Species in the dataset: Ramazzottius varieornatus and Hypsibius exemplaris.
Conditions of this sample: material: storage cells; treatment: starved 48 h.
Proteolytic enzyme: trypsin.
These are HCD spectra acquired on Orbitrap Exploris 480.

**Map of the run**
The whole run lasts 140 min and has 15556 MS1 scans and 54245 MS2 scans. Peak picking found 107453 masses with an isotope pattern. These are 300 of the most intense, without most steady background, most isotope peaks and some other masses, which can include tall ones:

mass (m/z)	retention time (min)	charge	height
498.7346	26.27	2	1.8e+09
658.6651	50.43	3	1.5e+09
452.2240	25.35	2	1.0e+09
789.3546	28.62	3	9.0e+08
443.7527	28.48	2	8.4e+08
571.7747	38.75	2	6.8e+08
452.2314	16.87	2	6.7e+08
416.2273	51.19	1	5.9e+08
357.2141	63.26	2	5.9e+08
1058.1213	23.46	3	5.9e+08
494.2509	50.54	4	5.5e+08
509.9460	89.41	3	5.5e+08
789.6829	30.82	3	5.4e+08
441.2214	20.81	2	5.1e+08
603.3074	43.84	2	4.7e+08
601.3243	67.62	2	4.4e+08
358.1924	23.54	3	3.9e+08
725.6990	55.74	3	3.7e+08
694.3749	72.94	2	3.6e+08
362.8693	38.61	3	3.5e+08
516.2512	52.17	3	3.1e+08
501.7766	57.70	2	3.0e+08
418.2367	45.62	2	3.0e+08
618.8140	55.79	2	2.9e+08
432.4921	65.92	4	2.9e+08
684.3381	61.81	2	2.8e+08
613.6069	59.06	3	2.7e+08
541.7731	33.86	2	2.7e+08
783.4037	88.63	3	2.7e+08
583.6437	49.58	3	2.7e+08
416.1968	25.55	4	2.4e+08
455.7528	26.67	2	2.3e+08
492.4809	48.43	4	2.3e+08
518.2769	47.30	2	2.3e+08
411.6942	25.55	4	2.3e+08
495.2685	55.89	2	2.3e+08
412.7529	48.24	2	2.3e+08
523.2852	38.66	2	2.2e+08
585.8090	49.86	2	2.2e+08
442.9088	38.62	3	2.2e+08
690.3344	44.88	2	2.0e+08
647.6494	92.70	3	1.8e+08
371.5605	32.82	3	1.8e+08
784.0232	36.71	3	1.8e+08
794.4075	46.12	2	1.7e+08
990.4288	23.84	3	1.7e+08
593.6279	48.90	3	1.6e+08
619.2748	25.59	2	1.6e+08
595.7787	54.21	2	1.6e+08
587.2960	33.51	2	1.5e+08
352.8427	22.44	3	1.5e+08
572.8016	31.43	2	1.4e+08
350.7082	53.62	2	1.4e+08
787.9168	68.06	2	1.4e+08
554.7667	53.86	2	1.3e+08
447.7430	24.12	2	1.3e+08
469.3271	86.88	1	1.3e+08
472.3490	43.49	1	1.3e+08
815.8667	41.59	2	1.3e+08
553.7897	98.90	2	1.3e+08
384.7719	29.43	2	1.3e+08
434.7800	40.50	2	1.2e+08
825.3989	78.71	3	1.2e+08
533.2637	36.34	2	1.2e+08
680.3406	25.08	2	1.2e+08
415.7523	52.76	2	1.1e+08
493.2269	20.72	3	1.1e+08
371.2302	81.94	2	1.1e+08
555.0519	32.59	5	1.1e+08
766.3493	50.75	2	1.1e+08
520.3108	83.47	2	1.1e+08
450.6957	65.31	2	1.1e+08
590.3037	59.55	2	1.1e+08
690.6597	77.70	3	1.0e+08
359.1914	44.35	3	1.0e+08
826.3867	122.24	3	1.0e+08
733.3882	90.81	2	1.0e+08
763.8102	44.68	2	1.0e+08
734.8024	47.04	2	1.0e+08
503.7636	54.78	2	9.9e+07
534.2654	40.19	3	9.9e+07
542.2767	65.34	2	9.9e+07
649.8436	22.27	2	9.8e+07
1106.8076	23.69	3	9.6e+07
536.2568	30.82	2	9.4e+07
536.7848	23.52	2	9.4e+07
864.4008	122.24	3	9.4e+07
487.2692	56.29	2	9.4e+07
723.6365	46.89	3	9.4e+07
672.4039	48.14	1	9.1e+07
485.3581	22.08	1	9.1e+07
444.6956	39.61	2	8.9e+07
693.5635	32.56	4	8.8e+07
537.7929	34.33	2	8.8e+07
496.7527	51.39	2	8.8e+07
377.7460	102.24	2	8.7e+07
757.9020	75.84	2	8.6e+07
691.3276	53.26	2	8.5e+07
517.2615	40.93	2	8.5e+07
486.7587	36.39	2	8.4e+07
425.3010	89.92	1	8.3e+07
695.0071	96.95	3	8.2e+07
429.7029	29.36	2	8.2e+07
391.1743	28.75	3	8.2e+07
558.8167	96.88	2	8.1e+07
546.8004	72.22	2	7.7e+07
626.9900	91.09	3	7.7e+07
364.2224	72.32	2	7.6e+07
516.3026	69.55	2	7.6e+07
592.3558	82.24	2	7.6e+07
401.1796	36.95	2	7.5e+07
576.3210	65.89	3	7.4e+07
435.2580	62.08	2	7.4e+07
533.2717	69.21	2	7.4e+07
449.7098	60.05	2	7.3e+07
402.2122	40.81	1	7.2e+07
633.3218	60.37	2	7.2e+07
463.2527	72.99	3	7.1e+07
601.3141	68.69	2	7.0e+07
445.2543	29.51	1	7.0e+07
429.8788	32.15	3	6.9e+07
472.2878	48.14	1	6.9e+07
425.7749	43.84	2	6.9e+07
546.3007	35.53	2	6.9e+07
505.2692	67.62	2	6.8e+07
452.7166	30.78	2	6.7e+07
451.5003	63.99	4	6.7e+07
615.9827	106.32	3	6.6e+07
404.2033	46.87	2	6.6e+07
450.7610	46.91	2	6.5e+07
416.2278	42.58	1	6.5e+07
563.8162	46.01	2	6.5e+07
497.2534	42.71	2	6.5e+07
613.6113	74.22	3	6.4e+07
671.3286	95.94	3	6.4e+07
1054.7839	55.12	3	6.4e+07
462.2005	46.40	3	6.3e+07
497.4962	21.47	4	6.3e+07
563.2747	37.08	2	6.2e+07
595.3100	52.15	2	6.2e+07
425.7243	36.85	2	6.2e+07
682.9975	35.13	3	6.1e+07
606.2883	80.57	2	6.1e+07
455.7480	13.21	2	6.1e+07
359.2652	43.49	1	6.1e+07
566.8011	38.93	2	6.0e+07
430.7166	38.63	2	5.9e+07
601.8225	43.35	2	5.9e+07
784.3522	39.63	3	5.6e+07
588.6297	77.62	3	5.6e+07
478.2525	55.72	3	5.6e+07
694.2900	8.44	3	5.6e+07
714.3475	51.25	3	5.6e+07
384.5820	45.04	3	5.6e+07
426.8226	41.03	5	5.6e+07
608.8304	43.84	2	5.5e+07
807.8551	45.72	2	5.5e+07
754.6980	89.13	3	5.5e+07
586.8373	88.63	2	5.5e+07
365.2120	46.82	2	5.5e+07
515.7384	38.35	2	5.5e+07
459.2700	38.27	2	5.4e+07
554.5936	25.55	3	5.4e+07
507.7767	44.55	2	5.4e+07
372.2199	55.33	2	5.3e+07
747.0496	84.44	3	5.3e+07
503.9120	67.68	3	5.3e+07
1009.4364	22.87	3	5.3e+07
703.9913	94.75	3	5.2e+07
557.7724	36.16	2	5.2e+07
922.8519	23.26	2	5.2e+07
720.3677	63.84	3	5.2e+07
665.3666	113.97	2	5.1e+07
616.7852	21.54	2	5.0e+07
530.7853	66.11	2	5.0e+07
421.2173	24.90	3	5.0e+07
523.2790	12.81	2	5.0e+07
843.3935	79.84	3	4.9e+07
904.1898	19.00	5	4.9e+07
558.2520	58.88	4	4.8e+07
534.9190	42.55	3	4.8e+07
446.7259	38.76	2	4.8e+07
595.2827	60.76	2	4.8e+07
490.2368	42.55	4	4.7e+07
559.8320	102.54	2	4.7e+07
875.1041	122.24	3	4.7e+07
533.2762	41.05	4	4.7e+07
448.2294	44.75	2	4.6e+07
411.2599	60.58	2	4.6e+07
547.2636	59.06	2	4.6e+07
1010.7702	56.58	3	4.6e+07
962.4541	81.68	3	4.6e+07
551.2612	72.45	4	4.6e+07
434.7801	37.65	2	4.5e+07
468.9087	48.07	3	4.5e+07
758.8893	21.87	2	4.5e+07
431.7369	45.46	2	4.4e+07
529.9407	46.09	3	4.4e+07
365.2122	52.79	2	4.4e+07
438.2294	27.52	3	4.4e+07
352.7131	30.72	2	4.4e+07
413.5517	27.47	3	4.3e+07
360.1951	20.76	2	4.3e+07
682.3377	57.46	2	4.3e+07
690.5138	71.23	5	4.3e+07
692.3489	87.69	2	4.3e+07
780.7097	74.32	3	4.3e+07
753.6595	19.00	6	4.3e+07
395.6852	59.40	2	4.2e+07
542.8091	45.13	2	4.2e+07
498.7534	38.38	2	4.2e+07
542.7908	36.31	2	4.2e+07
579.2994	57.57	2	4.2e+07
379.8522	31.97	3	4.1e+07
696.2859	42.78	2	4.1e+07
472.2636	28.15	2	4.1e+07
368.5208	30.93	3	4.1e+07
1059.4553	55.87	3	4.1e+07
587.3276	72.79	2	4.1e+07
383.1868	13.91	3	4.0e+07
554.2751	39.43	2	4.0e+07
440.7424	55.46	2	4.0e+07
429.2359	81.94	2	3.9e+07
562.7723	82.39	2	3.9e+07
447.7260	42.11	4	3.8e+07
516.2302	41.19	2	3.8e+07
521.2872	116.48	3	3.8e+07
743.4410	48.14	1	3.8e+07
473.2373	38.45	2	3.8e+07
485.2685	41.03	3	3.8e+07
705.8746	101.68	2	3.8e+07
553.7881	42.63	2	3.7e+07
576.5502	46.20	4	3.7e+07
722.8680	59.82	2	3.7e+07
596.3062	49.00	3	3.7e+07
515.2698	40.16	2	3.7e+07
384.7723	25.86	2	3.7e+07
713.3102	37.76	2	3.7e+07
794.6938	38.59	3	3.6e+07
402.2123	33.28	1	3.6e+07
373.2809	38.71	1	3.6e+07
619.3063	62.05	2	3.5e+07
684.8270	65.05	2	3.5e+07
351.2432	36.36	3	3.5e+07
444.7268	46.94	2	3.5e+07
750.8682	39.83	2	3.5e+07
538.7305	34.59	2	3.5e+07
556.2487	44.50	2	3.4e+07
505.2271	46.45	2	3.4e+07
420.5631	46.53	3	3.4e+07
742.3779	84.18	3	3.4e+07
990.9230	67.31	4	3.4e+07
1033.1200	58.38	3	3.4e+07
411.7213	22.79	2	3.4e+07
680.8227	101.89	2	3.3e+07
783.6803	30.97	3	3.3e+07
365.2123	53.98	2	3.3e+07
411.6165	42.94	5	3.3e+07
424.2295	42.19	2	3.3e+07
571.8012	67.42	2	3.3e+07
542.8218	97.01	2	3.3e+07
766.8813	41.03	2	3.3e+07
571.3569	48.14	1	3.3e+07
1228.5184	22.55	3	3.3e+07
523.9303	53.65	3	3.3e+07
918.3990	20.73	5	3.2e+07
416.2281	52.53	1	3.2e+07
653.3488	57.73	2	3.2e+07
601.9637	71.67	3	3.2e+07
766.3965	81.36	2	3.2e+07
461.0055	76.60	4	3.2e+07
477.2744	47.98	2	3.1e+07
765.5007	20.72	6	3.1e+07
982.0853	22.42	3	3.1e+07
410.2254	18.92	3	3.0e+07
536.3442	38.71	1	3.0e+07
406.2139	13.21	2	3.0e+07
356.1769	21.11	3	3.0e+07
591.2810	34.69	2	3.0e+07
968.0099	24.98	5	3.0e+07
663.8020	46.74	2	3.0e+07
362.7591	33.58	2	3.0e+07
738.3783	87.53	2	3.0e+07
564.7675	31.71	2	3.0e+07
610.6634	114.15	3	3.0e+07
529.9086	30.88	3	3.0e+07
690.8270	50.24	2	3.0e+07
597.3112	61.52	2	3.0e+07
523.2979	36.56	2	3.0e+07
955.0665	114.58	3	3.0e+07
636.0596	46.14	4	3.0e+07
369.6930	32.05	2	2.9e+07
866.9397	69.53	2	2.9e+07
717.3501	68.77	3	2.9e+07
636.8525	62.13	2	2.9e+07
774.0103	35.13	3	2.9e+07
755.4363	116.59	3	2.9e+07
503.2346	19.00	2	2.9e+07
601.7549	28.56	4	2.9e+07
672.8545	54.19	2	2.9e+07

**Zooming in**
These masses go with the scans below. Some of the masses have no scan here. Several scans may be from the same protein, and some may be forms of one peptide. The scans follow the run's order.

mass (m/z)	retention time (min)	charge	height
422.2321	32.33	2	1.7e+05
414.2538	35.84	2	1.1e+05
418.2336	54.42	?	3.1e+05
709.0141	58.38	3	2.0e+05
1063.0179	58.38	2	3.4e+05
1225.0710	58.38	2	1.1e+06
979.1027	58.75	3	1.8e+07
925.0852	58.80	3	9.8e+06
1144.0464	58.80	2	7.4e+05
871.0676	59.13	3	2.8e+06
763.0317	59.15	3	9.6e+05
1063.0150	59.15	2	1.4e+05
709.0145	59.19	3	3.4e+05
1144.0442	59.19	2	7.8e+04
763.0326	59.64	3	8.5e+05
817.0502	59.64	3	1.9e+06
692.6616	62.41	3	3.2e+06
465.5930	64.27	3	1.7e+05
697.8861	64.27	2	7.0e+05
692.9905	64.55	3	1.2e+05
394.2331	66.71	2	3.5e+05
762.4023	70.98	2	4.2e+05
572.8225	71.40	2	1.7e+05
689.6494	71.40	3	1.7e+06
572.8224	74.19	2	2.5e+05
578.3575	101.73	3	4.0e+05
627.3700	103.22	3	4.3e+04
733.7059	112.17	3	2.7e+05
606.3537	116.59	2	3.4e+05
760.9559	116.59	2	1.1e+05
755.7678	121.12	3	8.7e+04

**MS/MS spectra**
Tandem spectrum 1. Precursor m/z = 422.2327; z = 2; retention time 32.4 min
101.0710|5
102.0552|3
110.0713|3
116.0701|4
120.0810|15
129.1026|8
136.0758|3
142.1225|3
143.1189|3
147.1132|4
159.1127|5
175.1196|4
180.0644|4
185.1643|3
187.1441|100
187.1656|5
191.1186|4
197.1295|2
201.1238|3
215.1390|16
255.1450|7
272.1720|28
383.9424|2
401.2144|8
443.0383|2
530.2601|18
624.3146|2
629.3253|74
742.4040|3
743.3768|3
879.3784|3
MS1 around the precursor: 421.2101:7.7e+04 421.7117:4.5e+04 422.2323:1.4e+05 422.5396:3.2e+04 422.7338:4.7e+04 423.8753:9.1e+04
Fragment assignments: 102.0552 (Imm-E), 175.1196 (y1), 187.1441 (a2), 197.1295 (b2-H2O), 215.1390 (b2), 255.1450 (y2-NH3), 272.1720 (y2), 401.2144 (y3), 530.2601 (y4), 629.3253 (y5), 742.4040 (y6)
Possible peptides: {"TIVEEPR": "very high"}
From: Vitellogenin (RvY_01073-1, A0A1D1UL42)

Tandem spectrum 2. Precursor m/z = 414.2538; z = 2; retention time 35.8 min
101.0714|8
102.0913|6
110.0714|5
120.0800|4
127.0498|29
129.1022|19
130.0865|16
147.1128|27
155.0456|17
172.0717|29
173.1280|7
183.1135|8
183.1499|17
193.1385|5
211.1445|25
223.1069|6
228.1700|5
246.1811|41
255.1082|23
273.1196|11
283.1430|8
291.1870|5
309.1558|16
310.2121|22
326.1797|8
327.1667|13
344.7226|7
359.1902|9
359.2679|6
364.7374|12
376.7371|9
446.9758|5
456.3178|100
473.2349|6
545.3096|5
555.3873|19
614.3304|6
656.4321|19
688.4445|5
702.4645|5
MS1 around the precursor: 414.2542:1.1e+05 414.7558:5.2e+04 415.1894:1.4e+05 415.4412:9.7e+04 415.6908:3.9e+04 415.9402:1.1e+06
Fragment assignments: 129.1022 (y1-H2O), 130.0865 (y1-NH3), 147.1128 (y1), 155.0456 (b2-NH3), 172.0717 (b2), 183.1499 (internal PI-CO), 211.1445 (internal PI), 228.1700 (y2-H2O), 246.1811 (y2), 255.1082 (b3-H2O), 273.1196 (b3), 310.2121 (internal VPI), 359.2679 (y3), 376.7371 (y7-H2O^2), 456.3178 (y4), 555.3873 (y5), 656.4321 (y6)
Possible peptides: {"GNTVPIVK": "very high"}
From: Vitellogenin (RvY_01073-1, A0A1D1UL42)

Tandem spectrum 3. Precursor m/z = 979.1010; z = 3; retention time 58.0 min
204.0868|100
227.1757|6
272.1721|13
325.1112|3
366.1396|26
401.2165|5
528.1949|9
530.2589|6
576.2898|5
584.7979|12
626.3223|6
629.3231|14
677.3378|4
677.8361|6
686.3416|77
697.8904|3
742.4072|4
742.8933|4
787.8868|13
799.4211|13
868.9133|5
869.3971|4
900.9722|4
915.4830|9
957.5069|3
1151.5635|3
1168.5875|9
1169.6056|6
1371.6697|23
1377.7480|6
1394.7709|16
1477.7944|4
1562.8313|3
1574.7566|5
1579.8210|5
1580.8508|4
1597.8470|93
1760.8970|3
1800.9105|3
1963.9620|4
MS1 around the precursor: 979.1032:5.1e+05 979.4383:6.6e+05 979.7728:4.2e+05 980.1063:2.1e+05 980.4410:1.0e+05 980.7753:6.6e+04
Fragment assignments: 204.0868 (ox HexNAc), 227.1757 (b2), 272.1721 (y2), 366.1396 (ox HexHexNAc), 401.2165 (y3), 528.1949 (ox Hex2HexNAc), 530.2589 (y4), 576.2898 (y10-NH3^2), 584.7979 (y10^2), 629.3231 (y5), 697.8904 (Y0^2), 742.4072 (y6), 799.4211 (Y1^2), 900.9722 (Y2^2), 957.5069 (y8), 1151.5635 (y10-NH3), 1168.5875 (y10), 1394.7709 (Y0), 1597.8470 (Y1), 1800.9105 (Y2)
Possible peptides: {"LLPN[Glycan:HexNAc2Hex7]NTIVEEPR": "high"}
From: Vitellogenin (RvY_01073-1, A0A1D1UL42)

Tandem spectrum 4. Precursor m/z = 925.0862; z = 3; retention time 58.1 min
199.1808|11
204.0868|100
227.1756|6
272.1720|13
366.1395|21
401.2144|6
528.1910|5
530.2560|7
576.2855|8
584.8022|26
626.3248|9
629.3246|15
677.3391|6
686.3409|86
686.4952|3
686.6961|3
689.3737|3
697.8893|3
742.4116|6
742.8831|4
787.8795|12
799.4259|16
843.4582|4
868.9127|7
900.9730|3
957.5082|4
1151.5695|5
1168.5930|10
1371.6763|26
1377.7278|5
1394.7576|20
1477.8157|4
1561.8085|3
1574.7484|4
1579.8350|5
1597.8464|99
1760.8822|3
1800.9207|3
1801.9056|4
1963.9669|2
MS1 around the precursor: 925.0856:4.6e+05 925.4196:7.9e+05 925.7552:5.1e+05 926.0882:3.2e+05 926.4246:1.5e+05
Fragment assignments: 199.1808 (a2), 204.0868 (ox HexNAc), 227.1756 (b2), 272.1720 (y2), 366.1395 (ox HexHexNAc), 401.2144 (y3), 528.1910 (ox Hex2HexNAc), 530.2560 (y4), 576.2855 (y10-NH3^2), 584.8022 (y10^2), 629.3246 (y5), 697.8893 (Y0^2), 742.4116 (y6), 799.4259 (Y1^2), 843.4582 (y7), 900.9730 (Y2^2), 957.5082 (y8), 1151.5695 (y10-NH3), 1168.5930 (y10), 1394.7576 (Y0), 1597.8464 (Y1), 1800.9207 (Y2)
Possible peptides: {"LLPN[Glycan:HexNAc2Hex6]NTIVEEPR": "high"}
From: Vitellogenin (RvY_01073-1, A0A1D1UL42)

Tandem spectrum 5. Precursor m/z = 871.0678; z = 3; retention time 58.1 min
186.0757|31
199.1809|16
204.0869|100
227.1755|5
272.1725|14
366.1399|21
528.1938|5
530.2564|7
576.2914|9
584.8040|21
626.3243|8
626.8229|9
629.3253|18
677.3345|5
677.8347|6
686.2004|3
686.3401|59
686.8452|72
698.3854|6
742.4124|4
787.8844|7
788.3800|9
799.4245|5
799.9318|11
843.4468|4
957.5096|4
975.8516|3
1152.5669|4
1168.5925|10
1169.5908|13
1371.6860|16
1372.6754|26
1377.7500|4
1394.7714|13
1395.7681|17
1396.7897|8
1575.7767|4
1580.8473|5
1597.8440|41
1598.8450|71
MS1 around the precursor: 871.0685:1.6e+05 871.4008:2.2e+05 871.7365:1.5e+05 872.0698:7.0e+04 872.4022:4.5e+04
Fragment assignments: 186.0757 (ox HexNAc-H2O), 199.1809 (a2), 204.0869 (ox HexNAc), 227.1755 (b2), 272.1725 (y2), 366.1399 (ox HexHexNAc), 528.1938 (ox Hex2HexNAc), 530.2564 (y4), 576.2914 (y10-NH3^2), 584.8040 (y10^2), 629.3253 (y5), 742.4124 (y6), 799.4245 (Y1^2), 843.4468 (y7), 957.5096 (y8), 1168.5925 (y10), 1169.5908 (y10 M+1), 1394.7714 (Y0), 1395.7681 (Y0 M+1), 1597.8440 (Y1), 1598.8450 (Y1 M+1)
Possible peptides: {"LLPN[Glycan:HexNAc2Hex5]NTIVEEPR": "high"}
From: Vitellogenin (RvY_01073-1, A0A1D1UL42)

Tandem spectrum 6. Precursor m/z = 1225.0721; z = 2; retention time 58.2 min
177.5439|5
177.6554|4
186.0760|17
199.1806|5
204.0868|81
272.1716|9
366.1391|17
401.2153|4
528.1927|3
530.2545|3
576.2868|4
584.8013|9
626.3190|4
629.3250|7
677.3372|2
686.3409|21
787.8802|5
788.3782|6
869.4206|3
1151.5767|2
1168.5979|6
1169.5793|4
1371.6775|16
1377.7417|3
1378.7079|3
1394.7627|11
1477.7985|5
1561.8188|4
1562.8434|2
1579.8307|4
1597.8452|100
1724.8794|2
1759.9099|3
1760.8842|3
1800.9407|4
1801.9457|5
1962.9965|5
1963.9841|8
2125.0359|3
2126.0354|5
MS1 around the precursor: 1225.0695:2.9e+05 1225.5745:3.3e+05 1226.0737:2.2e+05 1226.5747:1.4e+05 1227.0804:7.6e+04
Fragment assignments: 186.0760 (ox HexNAc-H2O), 199.1806 (a2), 204.0868 (ox HexNAc), 272.1716 (y2), 366.1391 (ox HexHexNAc), 401.2153 (y3), 528.1927 (ox Hex2HexNAc), 530.2545 (y4), 576.2868 (y10-NH3^2), 584.8013 (y10^2), 629.3250 (y5), 1151.5767 (y10-NH3), 1168.5979 (y10), 1394.7627 (Y0), 1597.8452 (Y1), 2125.0359 (Y4), 2126.0354 (Y4 M+1)
Possible peptides: {"LLPN[Glycan:HexNAc2Hex4]NTIVEEPR": "high"}
From: Vitellogenin (RvY_01073-1, A0A1D1UL42)

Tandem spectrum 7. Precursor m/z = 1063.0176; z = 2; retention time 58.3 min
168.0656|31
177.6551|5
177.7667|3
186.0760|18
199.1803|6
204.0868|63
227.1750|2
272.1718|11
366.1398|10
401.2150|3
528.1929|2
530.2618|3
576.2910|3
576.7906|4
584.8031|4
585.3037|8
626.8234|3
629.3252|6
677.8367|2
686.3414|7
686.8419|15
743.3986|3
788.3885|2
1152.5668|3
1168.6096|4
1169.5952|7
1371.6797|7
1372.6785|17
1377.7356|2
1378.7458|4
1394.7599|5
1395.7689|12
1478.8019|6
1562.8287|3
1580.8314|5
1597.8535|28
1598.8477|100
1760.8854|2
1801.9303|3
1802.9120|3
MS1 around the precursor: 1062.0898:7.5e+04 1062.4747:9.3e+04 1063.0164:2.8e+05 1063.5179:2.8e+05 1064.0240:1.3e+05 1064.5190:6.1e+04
Fragment assignments: 168.0656 (ox HexNAc-2H2O), 186.0760 (ox HexNAc-H2O), 199.1803 (a2), 204.0868 (ox HexNAc), 227.1750 (b2), 272.1718 (y2), 366.1398 (ox HexHexNAc), 401.2150 (y3), 528.1929 (ox Hex2HexNAc), 530.2618 (y4), 576.2910 (y10-NH3^2), 576.7906 (y10-NH3^2 M+1), 584.8031 (y10^2), 629.3252 (y5), 1168.6096 (y10), 1394.7599 (Y0), 1597.8535 (Y1)
Possible peptides: {"LLPN[Glycan:HexNAc2Hex2]NTIVEEPR": "high"}
From: Vitellogenin (RvY_01073-1, A0A1D1UL42)

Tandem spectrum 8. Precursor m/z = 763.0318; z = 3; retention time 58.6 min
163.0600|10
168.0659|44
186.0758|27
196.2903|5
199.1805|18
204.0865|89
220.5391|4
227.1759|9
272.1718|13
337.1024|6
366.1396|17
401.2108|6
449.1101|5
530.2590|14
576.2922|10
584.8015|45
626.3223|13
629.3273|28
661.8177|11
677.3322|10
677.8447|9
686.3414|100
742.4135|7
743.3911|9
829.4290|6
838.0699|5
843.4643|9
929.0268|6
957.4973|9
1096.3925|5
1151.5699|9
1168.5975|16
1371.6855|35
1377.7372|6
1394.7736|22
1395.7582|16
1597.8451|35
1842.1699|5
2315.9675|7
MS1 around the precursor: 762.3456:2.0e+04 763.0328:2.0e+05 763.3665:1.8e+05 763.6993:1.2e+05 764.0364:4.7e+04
Fragment assignments: 168.0659 (ox HexNAc-2H2O), 186.0758 (ox HexNAc-H2O), 199.1805 (a2), 204.0865 (ox HexNAc), 227.1759 (b2), 272.1718 (y2), 366.1396 (ox HexHexNAc), 401.2108 (y3), 530.2590 (y4), 576.2922 (y10-NH3^2), 584.8015 (y10^2), 629.3273 (y5), 742.4135 (y6), 843.4643 (y7), 957.4973 (y8), 1151.5699 (y10-NH3), 1168.5975 (y10), 1394.7736 (Y0), 1597.8451 (Y1)
Possible peptides: {"LLPN[Glycan:HexNAc2Hex3]NTIVEEPR": "high"}
From: Vitellogenin (RvY_01073-1, A0A1D1UL42)

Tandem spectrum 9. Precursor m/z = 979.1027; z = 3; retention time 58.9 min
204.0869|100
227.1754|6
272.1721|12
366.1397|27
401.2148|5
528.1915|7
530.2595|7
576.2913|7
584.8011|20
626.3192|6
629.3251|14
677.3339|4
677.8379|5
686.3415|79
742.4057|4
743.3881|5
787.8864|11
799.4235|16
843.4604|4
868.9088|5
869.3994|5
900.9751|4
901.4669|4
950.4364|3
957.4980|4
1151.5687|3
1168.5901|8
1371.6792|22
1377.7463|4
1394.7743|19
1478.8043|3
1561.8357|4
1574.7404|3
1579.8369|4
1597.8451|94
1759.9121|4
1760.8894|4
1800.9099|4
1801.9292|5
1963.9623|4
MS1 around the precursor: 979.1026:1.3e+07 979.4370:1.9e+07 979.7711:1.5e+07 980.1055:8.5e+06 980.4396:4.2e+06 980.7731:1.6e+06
Fragment assignments: 204.0869 (ox HexNAc), 227.1754 (b2), 272.1721 (y2), 366.1397 (ox HexHexNAc), 401.2148 (y3), 528.1915 (ox Hex2HexNAc), 530.2595 (y4), 576.2913 (y10-NH3^2), 584.8011 (y10^2), 629.3251 (y5), 742.4057 (y6), 799.4235 (Y1^2), 843.4604 (y7), 900.9751 (Y2^2), 957.4980 (y8), 1151.5687 (y10-NH3), 1168.5901 (y10), 1394.7743 (Y0), 1597.8451 (Y1), 1800.9099 (Y2)
Possible peptides: {"LLPN[Glycan:HexNAc2Hex7]NTIVEEPR": "high"}
From: Vitellogenin (RvY_01073-1, A0A1D1UL42)

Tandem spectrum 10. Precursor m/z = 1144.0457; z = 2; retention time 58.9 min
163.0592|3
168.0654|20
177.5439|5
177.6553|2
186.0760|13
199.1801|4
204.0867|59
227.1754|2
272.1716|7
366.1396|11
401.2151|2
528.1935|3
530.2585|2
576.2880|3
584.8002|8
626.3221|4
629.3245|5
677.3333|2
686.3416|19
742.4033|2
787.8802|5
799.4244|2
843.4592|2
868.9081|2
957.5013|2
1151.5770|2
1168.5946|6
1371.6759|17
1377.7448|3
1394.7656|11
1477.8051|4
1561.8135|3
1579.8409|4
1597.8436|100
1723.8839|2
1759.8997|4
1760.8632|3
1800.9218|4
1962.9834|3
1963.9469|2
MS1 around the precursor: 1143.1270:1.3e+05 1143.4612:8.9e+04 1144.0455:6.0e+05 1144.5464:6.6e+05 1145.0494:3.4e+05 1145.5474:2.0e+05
Fragment assignments: 168.0654 (ox HexNAc-2H2O), 186.0760 (ox HexNAc-H2O), 199.1801 (a2), 204.0867 (ox HexNAc), 227.1754 (b2), 272.1716 (y2), 366.1396 (ox HexHexNAc), 401.2151 (y3), 528.1935 (ox Hex2HexNAc), 530.2585 (y4), 576.2880 (y10-NH3^2), 584.8002 (y10^2), 629.3245 (y5), 742.4033 (y6), 799.4244 (Y1^2), 843.4592 (y7), 957.5013 (y8), 1151.5770 (y10-NH3), 1168.5946 (y10), 1394.7656 (Y0), 1597.8436 (Y1), 1800.9218 (Y2), 1962.9834 (Y3)
Possible peptides: {"LLPN[Glycan:HexNAc2Hex3]NTIVEEPR": "high"}
From: Vitellogenin (RvY_01073-1, A0A1D1UL42)

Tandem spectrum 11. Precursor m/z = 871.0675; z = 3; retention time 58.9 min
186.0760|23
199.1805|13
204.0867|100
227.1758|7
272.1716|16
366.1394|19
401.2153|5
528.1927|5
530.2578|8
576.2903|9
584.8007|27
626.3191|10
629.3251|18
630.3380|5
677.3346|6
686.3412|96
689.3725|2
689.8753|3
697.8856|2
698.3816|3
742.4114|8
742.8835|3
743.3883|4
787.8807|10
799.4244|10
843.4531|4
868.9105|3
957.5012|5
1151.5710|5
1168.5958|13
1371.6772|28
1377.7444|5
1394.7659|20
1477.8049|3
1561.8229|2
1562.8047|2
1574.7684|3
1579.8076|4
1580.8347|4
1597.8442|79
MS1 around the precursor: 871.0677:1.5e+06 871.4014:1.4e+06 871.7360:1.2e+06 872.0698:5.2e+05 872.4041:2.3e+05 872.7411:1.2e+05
Fragment assignments: 186.0760 (ox HexNAc-H2O), 199.1805 (a2), 204.0867 (ox HexNAc), 227.1758 (b2), 272.1716 (y2), 366.1394 (ox HexHexNAc), 401.2153 (y3), 528.1927 (ox Hex2HexNAc), 530.2578 (y4), 576.2903 (y10-NH3^2), 584.8007 (y10^2), 629.3251 (y5), 697.8856 (Y0^2), 698.3816 (Y0^2 M+1), 742.4114 (y6), 799.4244 (Y1^2), 843.4531 (y7), 957.5012 (y8), 1151.5710 (y10-NH3), 1168.5958 (y10), 1394.7659 (Y0), 1597.8442 (Y1)
Possible peptides: {"LLPN[Glycan:HexNAc2Hex5]NTIVEEPR": "high"}
From: Vitellogenin (RvY_01073-1, A0A1D1UL42)

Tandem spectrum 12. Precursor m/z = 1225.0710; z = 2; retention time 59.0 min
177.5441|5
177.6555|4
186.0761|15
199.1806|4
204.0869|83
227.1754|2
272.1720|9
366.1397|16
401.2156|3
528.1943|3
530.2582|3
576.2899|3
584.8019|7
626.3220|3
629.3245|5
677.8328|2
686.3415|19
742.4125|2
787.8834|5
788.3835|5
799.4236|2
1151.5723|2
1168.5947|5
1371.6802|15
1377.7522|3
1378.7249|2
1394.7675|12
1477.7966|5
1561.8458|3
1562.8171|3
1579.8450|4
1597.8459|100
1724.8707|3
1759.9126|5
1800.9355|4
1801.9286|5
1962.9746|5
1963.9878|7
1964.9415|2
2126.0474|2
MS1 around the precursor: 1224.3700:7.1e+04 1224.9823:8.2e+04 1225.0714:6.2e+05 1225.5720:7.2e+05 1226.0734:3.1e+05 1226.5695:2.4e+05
Fragment assignments: 186.0761 (ox HexNAc-H2O), 199.1806 (a2), 204.0869 (ox HexNAc), 227.1754 (b2), 272.1720 (y2), 366.1397 (ox HexHexNAc), 401.2156 (y3), 528.1943 (ox Hex2HexNAc), 530.2582 (y4), 576.2899 (y10-NH3^2), 584.8019 (y10^2), 629.3245 (y5), 742.4125 (y6), 799.4236 (Y1^2), 1151.5723 (y10-NH3), 1168.5947 (y10), 1394.7675 (Y0), 1597.8459 (Y1), 1800.9355 (Y2), 1801.9286 (Y2 M+1), 1962.9746 (Y3), 1963.9878 (Y3 M+1)
Possible peptides: {"LLPN[Glycan:HexNAc2Hex4]NTIVEEPR": "high"}
From: Vitellogenin (RvY_01073-1, A0A1D1UL42)

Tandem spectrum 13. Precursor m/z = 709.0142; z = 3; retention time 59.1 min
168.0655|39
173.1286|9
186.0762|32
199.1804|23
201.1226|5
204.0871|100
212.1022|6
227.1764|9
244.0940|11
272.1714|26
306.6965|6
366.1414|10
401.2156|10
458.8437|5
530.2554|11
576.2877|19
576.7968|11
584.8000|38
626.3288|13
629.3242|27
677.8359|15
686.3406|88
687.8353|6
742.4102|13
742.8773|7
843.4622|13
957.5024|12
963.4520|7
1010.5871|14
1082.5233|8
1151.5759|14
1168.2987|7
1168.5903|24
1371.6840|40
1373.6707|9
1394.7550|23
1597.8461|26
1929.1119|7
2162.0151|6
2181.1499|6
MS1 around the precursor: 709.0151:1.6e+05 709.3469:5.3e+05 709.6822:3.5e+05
Fragment assignments: 168.0655 (ox HexNAc-2H2O), 186.0762 (ox HexNAc-H2O), 199.1804 (a2), 204.0871 (ox HexNAc), 212.1022 (internal PN), 227.1764 (b2), 272.1714 (y2), 366.1414 (ox HexHexNAc), 401.2156 (y3), 530.2554 (y4), 576.2877 (y10-NH3^2), 584.8000 (y10^2), 629.3242 (y5), 742.4102 (y6), 843.4622 (y7), 957.5024 (y8), 1151.5759 (y10-NH3), 1168.5903 (y10), 1394.7550 (Y0), 1597.8461 (Y1)
Possible peptides: {"LLPN[Glycan:HexNAc2Hex2]NTIVEEPR": "high"}
From: Vitellogenin (RvY_01073-1, A0A1D1UL42)

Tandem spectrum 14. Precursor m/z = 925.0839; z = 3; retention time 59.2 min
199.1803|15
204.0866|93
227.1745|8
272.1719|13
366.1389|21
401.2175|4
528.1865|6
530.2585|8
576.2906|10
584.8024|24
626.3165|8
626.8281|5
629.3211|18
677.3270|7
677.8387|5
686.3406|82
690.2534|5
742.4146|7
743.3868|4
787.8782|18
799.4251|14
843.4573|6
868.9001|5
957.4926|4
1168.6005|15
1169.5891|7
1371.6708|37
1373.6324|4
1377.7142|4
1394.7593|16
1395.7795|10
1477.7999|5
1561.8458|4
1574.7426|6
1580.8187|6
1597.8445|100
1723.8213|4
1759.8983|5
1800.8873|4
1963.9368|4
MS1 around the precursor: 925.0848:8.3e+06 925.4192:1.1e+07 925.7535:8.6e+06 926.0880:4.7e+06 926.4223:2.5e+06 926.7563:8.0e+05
Fragment assignments: 199.1803 (a2), 204.0866 (ox HexNAc), 227.1745 (b2), 272.1719 (y2), 366.1389 (ox HexHexNAc), 401.2175 (y3), 528.1865 (ox Hex2HexNAc), 530.2585 (y4), 576.2906 (y10-NH3^2), 584.8024 (y10^2), 629.3211 (y5), 742.4146 (y6), 799.4251 (Y1^2), 843.4573 (y7), 957.4926 (y8), 1168.6005 (y10), 1394.7593 (Y0), 1597.8445 (Y1), 1800.8873 (Y2)
Possible peptides: {"LLPN[Glycan:HexNAc2Hex6]NTIVEEPR": "high"}
From: Vitellogenin (RvY_01073-1, A0A1D1UL42)

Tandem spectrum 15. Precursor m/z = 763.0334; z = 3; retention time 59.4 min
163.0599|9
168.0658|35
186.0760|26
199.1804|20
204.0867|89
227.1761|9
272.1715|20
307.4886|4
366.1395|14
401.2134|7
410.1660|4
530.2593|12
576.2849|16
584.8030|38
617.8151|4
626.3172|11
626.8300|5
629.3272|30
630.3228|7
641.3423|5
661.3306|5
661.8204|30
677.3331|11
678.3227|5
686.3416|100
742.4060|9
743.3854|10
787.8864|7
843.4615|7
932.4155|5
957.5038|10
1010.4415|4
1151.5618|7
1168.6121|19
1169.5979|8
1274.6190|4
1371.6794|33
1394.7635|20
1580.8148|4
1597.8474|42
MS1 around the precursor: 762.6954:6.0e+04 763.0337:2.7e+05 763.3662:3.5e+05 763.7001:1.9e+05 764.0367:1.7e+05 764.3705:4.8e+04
Fragment assignments: 168.0658 (ox HexNAc-2H2O), 186.0760 (ox HexNAc-H2O), 199.1804 (a2), 204.0867 (ox HexNAc), 227.1761 (b2), 272.1715 (y2), 366.1395 (ox HexHexNAc), 401.2134 (y3), 530.2593 (y4), 576.2849 (y10-NH3^2), 584.8030 (y10^2), 629.3272 (y5), 641.3423 (y11^2), 742.4060 (y6), 843.4615 (y7), 957.5038 (y8), 1151.5618 (y10-NH3), 1168.6121 (y10), 1394.7635 (Y0), 1597.8474 (Y1)
Possible peptides: {"LLPN[Glycan:HexNAc2Hex3]NTIVEEPR": "high"}
From: Vitellogenin (RvY_01073-1, A0A1D1UL42)

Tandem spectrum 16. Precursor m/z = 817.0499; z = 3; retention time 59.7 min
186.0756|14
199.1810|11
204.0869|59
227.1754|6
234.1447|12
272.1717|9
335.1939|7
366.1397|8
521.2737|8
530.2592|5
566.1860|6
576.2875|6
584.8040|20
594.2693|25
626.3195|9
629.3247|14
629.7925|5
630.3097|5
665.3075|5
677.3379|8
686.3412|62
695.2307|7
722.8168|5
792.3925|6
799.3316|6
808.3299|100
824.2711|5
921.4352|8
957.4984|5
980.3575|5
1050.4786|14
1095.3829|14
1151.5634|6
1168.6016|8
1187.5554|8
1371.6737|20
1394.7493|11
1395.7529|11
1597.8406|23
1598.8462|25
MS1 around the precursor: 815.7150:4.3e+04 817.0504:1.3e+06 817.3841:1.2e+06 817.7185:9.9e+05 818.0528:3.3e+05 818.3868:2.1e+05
Fragment assignments: 186.0756 (ox HexNAc-H2O), 199.1810 (a2), 204.0869 (ox HexNAc), 227.1754 (b2), 272.1717 (y2), 366.1397 (ox HexHexNAc), 530.2592 (y4), 576.2875 (y10-NH3^2), 584.8040 (y10^2), 629.3247 (y5), 957.4984 (y8), 1151.5634 (y10-NH3), 1168.6016 (y10), 1394.7493 (Y0), 1395.7529 (Y0 M+1), 1597.8406 (Y1), 1598.8462 (Y1 M+1)
Possible peptides: {"LLPN[Glycan:HexNAc2Hex4]NTIVEEPR": "high"}
From: Vitellogenin (RvY_01073-1, A0A1D1UL42)

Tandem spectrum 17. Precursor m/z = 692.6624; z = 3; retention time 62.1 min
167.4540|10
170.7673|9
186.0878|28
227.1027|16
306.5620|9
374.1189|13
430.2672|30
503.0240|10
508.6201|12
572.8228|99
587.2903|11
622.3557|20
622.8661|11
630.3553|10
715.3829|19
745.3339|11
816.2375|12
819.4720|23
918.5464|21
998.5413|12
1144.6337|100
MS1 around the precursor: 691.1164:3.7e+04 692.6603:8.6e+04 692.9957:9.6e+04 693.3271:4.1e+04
Fragment assignments: 186.0878 (b2), 227.1027 (internal PE), 374.1189 (internal DEE), 430.2672 (y4), 572.8228 (y10^2), 622.3557 (y11^2), 715.3829 (internal PEVNFK), 816.2375 (b7-NH3), 819.4720 (y7), 918.5464 (y8), 1144.6337 (y10)
Possible peptides: {"ANNC[Carbamidomethyl]DEEVPEVNFKPSVK": "high"}
From: Vitellogenin (RvY_01073-1, A0A1D1UL42)

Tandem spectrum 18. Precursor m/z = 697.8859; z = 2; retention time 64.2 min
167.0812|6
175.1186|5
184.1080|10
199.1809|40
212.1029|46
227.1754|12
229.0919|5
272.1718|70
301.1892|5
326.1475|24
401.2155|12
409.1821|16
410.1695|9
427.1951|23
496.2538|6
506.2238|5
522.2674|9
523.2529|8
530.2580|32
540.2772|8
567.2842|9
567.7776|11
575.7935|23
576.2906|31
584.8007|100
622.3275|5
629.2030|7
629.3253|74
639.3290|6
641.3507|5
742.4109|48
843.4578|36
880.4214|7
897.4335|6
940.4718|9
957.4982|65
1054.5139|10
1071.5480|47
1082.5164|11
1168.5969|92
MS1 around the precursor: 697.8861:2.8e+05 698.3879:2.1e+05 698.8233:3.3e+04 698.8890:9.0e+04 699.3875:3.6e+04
Against scan 1, this peptide measures about 551.31 Da heavier. The peaks in common include scan 1's y1, y2, y3, y4, y5 and y6.
Fragment assignments: 175.1186 (y1), 184.1080 (internal PN-CO), 199.1809 (a2), 212.1029 (internal PN), 227.1754 (b2), 229.0919 (internal NN), 272.1718 (y2), 326.1475 (internal PNN), 401.2155 (y3), 427.1951 (internal PNNT), 530.2580 (y4), 540.2772 (internal PNNTI), 575.7935 (y10-H2O^2), 576.2906 (y10-NH3^2), 584.8007 (y10^2), 629.3253 (y5), 742.4109 (y6), 843.4578 (y7), 940.4718 (y8-NH3), 957.4982 (y8), 1054.5139 (y9-NH3), 1071.5480 (y9), 1168.5969 (y10)
Possible peptides: {"LLPNNTIVEEPR": "very high"}
From: Vitellogenin (RvY_01073-1, A0A1D1UL42)

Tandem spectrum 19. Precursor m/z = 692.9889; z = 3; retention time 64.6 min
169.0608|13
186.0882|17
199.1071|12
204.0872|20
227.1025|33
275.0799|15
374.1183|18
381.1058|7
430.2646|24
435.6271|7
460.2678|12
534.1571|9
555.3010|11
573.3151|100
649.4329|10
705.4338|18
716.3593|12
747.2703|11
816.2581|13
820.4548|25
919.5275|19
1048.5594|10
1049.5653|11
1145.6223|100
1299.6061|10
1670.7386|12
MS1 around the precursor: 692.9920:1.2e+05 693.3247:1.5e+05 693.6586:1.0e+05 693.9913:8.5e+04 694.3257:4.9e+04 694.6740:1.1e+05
Relative to scan 17, the neutral mass is about 0.98 Da heavier. Shared peaks include that scan's b2 and y4. Moved by the same mass, divided by the ion's charge: scan 17's y7 to 820.4548, y8 to 919.5275, y10 to 1145.6223, y10^2 to 573.3151.
Fragment assignments: 169.0608 (b2-NH3), 186.0882 (b2), 199.1071 (internal PE-CO), 227.1025 (internal PE), 275.0799 (internal NC[Carbamidomethyl]), 374.1183 (internal DEE), 430.2646 (y4), 460.2678 (y8^2), 573.3151 (y10^2), 705.4338 (y6), 716.3593 (internal PEVN[Deamidated]FK), 816.2581 (b7-NH3), 820.4548 (y7), 919.5275 (y8), 1048.5594 (y9), 1049.5653 (y9 M+1), 1145.6223 (y10)
Possible peptides: {"ANNC[Carbamidomethyl]DEEVPEVN[Deamidated]FKPSVK": "high"}
From: Vitellogenin (RvY_01073-1, A0A1D1UL42)

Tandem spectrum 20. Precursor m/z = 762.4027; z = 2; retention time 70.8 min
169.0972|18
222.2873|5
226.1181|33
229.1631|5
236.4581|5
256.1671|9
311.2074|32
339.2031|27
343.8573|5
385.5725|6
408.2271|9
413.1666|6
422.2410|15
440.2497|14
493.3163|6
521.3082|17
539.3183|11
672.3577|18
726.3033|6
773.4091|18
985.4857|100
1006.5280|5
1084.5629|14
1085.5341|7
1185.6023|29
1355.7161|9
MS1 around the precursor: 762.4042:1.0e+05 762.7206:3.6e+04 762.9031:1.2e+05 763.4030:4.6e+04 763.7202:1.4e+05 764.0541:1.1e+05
Fragment assignments: 169.0972 (b2), 226.1181 (b3), 311.2074 (a4), 339.2031 (b4), 413.1666 (internal PGEE), 422.2410 (b5-H2O), 440.2497 (b5), 521.3082 (b6-H2O), 539.3183 (b6), 672.3577 (y6), 773.4091 (y7), 985.4857 (y9), 1006.5280 (b11), 1084.5629 (y10), 1185.6023 (y11), 1355.7161 (y13)
Possible peptides: {"PAGITVPDTPGEEIK": "very high"}
From: Small ribosomal subunit protein uS7 domain-containing protein (RvY_16409-1, A0A1D1VYB5)

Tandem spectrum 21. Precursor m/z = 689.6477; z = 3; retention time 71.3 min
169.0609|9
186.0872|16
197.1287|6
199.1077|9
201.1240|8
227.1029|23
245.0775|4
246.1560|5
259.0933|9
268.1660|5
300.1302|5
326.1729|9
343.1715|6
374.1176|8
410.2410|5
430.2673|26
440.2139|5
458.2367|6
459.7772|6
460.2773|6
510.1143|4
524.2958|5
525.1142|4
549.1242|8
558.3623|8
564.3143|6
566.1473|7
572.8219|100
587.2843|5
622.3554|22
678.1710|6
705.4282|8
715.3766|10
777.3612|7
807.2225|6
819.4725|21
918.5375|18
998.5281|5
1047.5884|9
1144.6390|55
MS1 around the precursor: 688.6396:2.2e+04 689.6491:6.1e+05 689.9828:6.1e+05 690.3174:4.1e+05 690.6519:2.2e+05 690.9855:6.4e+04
Relative to scan 17, the neutral mass is about 9.04 Da lighter. The peaks in common include that scan's b2, y4, y7, y8, y10, y10^2 and y11^2.
Fragment assignments: 169.0609 (b2-NH3), 186.0872 (b2), 197.1287 (internal VP), 199.1077 (internal PE-CO), 227.1029 (internal PE), 245.0775 (internal DE), 259.0933 (internal EE), 300.1302 (b3), 326.1729 (internal EVP), 374.1176 (internal DEE), 410.2410 (y7^2), 430.2673 (y4), 440.2139 (internal PEVN), 459.7772 (y8^2), 460.2773 (y8^2 M+1), 510.1143 (internal NC[Trioxidation]DE), 524.2958 (y9^2), 525.1142 (internal C[Trioxidation]DEE), 549.1242 (b5-NH3), 558.3623 (y5), 564.3143 (y10-NH3^2), 566.1473 (b5), 572.8219 (y10^2), 587.2843 (internal PEVNF), 622.3554 (y11^2), 678.1710 (b6-NH3), 705.4282 (y6), 715.3766 (internal PEVNFK), 819.4725 (y7), 918.5375 (y8), 1047.5884 (y9), 1144.6390 (y10)
Possible peptides: {"ANNC[Trioxidation]DEEVPEVNFKPSVK": "high"}
From: Vitellogenin (RvY_01073-1, A0A1D1UL42)

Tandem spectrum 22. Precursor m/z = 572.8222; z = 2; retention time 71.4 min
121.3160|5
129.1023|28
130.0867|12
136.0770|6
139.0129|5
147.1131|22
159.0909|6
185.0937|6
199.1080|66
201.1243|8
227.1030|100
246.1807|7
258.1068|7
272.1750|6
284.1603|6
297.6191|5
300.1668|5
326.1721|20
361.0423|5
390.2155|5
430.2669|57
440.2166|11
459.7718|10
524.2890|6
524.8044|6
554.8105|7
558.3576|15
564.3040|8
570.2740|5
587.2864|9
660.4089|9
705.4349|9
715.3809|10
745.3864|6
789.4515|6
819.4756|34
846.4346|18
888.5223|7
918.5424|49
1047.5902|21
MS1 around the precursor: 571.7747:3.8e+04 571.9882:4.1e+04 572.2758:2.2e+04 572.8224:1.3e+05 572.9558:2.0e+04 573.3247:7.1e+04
Relative to scan 17, the neutral mass is about 931.34 Da lighter. The peaks in common include that scan's y4, y7 and y8.
Fragment assignments: 129.1023 (y1-H2O), 130.0867 (y1-NH3), 147.1131 (y1), 185.0937 (internal PS), 199.1080 (a2), 227.1030 (b2), 246.1807 (y2), 284.1603 (internal PSV), 326.1721 (b3), 390.2155 (internal NFK), 430.2669 (y4), 440.2166 (b4), 459.7718 (y8^2), 524.2890 (y9^2), 558.3576 (y5), 564.3040 (prec-NH3^2), 587.2864 (b5), 705.4349 (y6), 715.3809 (b6), 819.4756 (y7), 918.5424 (y8), 1047.5902 (y9)
Possible peptides: {"PEVNFKPSVK": "very high"}
From: Vitellogenin (RvY_01073-1, A0A1D1UL42)

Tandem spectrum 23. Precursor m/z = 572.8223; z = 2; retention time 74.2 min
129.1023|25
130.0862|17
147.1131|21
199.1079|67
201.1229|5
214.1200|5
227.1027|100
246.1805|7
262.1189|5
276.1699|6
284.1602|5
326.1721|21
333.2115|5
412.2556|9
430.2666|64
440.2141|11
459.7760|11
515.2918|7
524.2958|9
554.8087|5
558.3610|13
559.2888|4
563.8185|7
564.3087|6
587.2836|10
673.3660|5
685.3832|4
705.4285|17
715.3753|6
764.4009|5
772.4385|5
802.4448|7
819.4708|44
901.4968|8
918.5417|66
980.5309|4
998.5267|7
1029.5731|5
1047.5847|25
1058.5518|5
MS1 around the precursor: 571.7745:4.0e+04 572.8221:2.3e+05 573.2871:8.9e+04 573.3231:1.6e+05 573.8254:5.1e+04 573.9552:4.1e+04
The same precursor as scan 22, but 3 min later. The peaks in common include that scan's y4, y5, y6, y7, y8, y8^2, y9 and y9^2.
Fragment assignments: 129.1023 (y1-H2O), 130.0862 (y1-NH3), 147.1131 (y1), 199.1079 (a2), 214.1200 (internal VN), 227.1027 (b2), 246.1805 (y2), 262.1189 (internal NF), 276.1699 (internal FK), 284.1602 (internal PSV), 326.1721 (b3), 333.2115 (y3), 412.2556 (y4-H2O), 430.2666 (y4), 440.2141 (b4), 459.7760 (y8^2), 515.2918 (y9-H2O^2), 524.2958 (y9^2), 558.3610 (y5), 559.2888 (a5), 563.8185 (prec-H2O^2), 564.3087 (prec-NH3^2), 587.2836 (b5), 705.4285 (y6), 715.3753 (b6), 802.4448 (y7-NH3), 819.4708 (y7), 918.5417 (y8), 980.5309 (b9-H2O), 998.5267 (b9), 1029.5731 (y9-H2O), 1047.5847 (y9)
Possible peptides: {"PEVNFKPSVK": "very high"}
From: Vitellogenin (RvY_01073-1, A0A1D1UL42)

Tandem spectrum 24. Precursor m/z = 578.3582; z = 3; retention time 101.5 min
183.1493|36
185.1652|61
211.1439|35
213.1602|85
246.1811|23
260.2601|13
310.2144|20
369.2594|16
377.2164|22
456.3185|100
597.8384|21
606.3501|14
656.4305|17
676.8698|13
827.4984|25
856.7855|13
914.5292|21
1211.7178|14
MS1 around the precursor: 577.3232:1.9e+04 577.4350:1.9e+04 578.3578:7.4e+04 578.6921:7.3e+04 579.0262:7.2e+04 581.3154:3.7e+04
Relative to scan 2, this peptide measures about 905.56 Da heavier. Shared peaks include that scan's y2, y4 and y6.
Fragment assignments: 183.1493 (internal PL-CO), 185.1652 (a2), 211.1439 (internal PL), 213.1602 (b2), 246.1811 (y2), 310.2144 (internal VPL), 456.3185 (y4), 597.8384 (y12-NH3^2), 606.3501 (y12^2), 656.4305 (y6), 827.4984 (y8), 914.5292 (y9)
Possible peptides: {"IVVPLPSISGNTVPIVK": "high"}
From: Vitellogenin (RvY_01073-1, A0A1D1UL42)

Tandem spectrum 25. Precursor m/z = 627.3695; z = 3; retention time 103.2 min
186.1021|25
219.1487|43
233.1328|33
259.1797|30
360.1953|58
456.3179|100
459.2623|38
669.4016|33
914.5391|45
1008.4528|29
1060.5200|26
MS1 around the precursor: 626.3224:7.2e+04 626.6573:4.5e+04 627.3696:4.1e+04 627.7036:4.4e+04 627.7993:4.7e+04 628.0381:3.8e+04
Against scan 24, this peptide measures about 147.03 Da heavier. Shared peaks include scan 24's y4 and y9. Shifted by that mass: scan 24's b2 to 360.1953 (b3 here).
Fragment assignments: 233.1328 (a2), 360.1953 (b3), 456.3179 (y4), 459.2623 (b4), 669.4016 (b6), 914.5391 (y9)
Possible peptides: {"M[Oxidation]IVVPLPSISGNTVPIVK": "high"}
From: Vitellogenin (RvY_01073-1, A0A1D1UL42)

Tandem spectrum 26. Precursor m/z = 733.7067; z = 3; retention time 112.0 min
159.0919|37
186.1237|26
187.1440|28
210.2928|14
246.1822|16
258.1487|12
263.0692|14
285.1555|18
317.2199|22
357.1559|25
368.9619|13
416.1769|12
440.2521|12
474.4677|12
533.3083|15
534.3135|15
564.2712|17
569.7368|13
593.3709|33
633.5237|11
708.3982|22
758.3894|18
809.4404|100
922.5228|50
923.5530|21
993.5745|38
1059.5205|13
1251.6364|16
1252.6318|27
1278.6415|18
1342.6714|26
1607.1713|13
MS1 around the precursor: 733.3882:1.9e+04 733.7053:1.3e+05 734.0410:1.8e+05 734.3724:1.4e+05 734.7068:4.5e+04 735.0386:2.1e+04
Fragment assignments: 159.0919 (Imm-W), 246.1822 (y2), 258.1487 (internal TVG), 263.0692 (internal DM[Oxidation]), 285.1555 (internal GIN), 317.2199 (y3), 357.1559 (b3-H2O), 593.3709 (y5), 708.3982 (y6), 758.3894 (b7), 809.4404 (y7), 922.5228 (y8), 993.5745 (y9), 1059.5205 (b10), 1342.6714 (y12)
Possible peptides: {"WSTVGINVSDM[Oxidation]ALTDYIAVK": "very high"}
From: Small ribosomal subunit protein uS7 domain-containing protein (RvY_16409-1, A0A1D1VYB5)

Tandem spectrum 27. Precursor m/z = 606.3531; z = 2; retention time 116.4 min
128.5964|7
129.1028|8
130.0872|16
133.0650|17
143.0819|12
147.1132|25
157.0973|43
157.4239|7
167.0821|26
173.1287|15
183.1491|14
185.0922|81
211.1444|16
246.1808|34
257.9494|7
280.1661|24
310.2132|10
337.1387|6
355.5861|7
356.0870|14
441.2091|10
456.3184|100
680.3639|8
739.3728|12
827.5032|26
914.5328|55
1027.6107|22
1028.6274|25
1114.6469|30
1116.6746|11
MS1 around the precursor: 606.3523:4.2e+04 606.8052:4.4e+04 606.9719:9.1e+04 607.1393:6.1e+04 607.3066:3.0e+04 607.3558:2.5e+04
Compared with scan 2, this peptide measures about 384.20 Da heavier. Shared peaks include that scan's y1, y2 and y4.
Fragment assignments: 129.1028 (y1-H2O), 130.0872 (y1-NH3), 147.1132 (y1), 157.0973 (a2), 167.0821 (b2-H2O), 183.1491 (internal PI-CO), 185.0922 (b2), 211.1444 (internal PI), 246.1808 (y2), 280.1661 (b3-H2O), 310.2132 (internal VPI), 456.3184 (y4), 827.5032 (y8), 914.5328 (y9), 1027.6107 (y10), 1114.6469 (y11)
Possible peptides: {"PSISGNTVPIVK": "very high"}
From: Vitellogenin (RvY_01073-1, A0A1D1UL42)

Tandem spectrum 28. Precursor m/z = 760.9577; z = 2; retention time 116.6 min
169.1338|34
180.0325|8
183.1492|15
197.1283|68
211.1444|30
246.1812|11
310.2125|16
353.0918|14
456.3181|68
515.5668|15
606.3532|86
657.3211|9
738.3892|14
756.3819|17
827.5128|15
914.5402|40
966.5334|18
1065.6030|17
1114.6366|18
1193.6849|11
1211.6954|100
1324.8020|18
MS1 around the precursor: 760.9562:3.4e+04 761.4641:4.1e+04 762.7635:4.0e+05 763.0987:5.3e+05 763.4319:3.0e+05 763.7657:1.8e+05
Relative to scan 24, this peptide measures about 212.15 Da lighter. The peaks in common include that scan's y2, y4, y8, y9 and y12^2.
Fragment assignments: 169.1338 (a2), 183.1492 (internal PL-CO), 197.1283 (b2), 211.1444 (internal PL), 246.1812 (y2), 310.2125 (b3), 456.3181 (y4), 606.3532 (y12^2), 827.5128 (y8), 914.5402 (y9), 966.5334 (b10), 1065.6030 (b11), 1114.6366 (y11), 1193.6849 (y12-H2O), 1211.6954 (y12), 1324.8020 (y13)
Possible peptides: {"VPLPSISGNTVPIVK": "very high"}
From: Vitellogenin (RvY_01073-1, A0A1D1UL42)

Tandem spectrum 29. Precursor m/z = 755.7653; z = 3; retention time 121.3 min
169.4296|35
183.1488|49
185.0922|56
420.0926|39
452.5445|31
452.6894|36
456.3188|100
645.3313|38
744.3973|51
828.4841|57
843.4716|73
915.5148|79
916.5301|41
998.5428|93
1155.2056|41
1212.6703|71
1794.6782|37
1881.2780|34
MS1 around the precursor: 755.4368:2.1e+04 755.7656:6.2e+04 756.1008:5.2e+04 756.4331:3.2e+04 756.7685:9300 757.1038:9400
Fragment assignments: 185.0922 (internal PS), 456.3188 (y4), 645.3313 (b6), 744.3973 (b7), 828.4841 (y8), 843.4716 (b8), 915.5148 (y9)
Possible peptides: {"EALAM[Oxidation]IVVPLPSISGN[Deamidated]TVPIVK": "high"}
From: Vitellogenin (RvY_01073-1, A0A1D1UL42)

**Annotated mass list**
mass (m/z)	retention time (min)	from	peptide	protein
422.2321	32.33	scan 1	TIVEEPR	Vitellogenin (A0A1D1UL42)
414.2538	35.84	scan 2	GNTVPIVK	Vitellogenin (A0A1D1UL42)
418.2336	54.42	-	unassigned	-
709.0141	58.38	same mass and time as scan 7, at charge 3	LLPN[Glycan:HexNAc2Hex2]NTIVEEPR	Vitellogenin (A0A1D1UL42)
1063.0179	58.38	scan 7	LLPN[Glycan:HexNAc2Hex2]NTIVEEPR	Vitellogenin (A0A1D1UL42)
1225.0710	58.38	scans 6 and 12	LLPN[Glycan:HexNAc2Hex4]NTIVEEPR	Vitellogenin (A0A1D1UL42)
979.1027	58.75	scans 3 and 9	LLPN[Glycan:HexNAc2Hex7]NTIVEEPR	Vitellogenin (A0A1D1UL42)
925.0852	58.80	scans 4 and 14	LLPN[Glycan:HexNAc2Hex6]NTIVEEPR	Vitellogenin (A0A1D1UL42)
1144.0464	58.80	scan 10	LLPN[Glycan:HexNAc2Hex3]NTIVEEPR	Vitellogenin (A0A1D1UL42)
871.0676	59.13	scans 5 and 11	LLPN[Glycan:HexNAc2Hex5]NTIVEEPR	Vitellogenin (A0A1D1UL42)
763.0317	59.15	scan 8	LLPN[Glycan:HexNAc2Hex3]NTIVEEPR	Vitellogenin (A0A1D1UL42)
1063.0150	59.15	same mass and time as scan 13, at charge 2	LLPN[Glycan:HexNAc2Hex2]NTIVEEPR	Vitellogenin (A0A1D1UL42)
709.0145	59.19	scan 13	LLPN[Glycan:HexNAc2Hex2]NTIVEEPR	Vitellogenin (A0A1D1UL42)
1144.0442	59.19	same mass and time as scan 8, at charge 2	LLPN[Glycan:HexNAc2Hex3]NTIVEEPR	Vitellogenin (A0A1D1UL42)
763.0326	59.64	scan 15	LLPN[Glycan:HexNAc2Hex3]NTIVEEPR	Vitellogenin (A0A1D1UL42)
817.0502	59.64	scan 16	LLPN[Glycan:HexNAc2Hex4]NTIVEEPR	Vitellogenin (A0A1D1UL42)
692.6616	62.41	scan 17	ANNC[Carbamidomethyl]DEEVPEVNFKPSVK	Vitellogenin (A0A1D1UL42)
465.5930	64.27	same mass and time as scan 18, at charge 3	LLPNNTIVEEPR	Vitellogenin (A0A1D1UL42)
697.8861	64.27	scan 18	LLPNNTIVEEPR	Vitellogenin (A0A1D1UL42)
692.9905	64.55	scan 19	ANNC[Carbamidomethyl]DEEVPEVN[Deamidated]FKPSVK	Vitellogenin (A0A1D1UL42)
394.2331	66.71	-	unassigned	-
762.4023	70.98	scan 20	PAGITVPDTPGEEIK	Small ribosomal subunit protein uS7 domain-containing protein (A0A1D1VYB5)
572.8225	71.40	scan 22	PEVNFKPSVK	Vitellogenin (A0A1D1UL42)
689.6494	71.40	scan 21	ANNC[Trioxidation]DEEVPEVNFKPSVK	Vitellogenin (A0A1D1UL42)
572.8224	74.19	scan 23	PEVNFKPSVK	Vitellogenin (A0A1D1UL42)
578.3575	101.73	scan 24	IVVPLPSISGNTVPIVK	Vitellogenin (A0A1D1UL42)
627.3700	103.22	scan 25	M[Oxidation]IVVPLPSISGNTVPIVK	Vitellogenin (A0A1D1UL42)
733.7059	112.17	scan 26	WSTVGINVSDM[Oxidation]ALTDYIAVK	Small ribosomal subunit protein uS7 domain-containing protein (A0A1D1VYB5)
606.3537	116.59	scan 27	PSISGNTVPIVK	Vitellogenin (A0A1D1UL42)
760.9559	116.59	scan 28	VPLPSISGNTVPIVK	Vitellogenin (A0A1D1UL42)
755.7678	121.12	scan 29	EALAM[Oxidation]IVVPLPSISGN[Deamidated]TVPIVK	Vitellogenin (A0A1D1UL42)

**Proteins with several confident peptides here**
- Scans 1, 2, 3, 4, 5, 6, 7, 8, 9, 10, 11, 12, 13, 14, 15, 16, 17, 18, 19, 21, 22, 23, 24, 25, 27, 28 and 29: 10 peptides of Vitellogenin (RvY_01073-1, A0A1D1UL42). These scans cover residues 1678-1699, 1745-1756 and 1766-1783 of its 1785 residues.
- Scans 20 and 26: 2 peptides of Small ribosomal subunit protein uS7 domain-containing protein (RvY_16409-1, A0A1D1VYB5). These scans cover residues 23-37 and 42-61 of its 223 residues.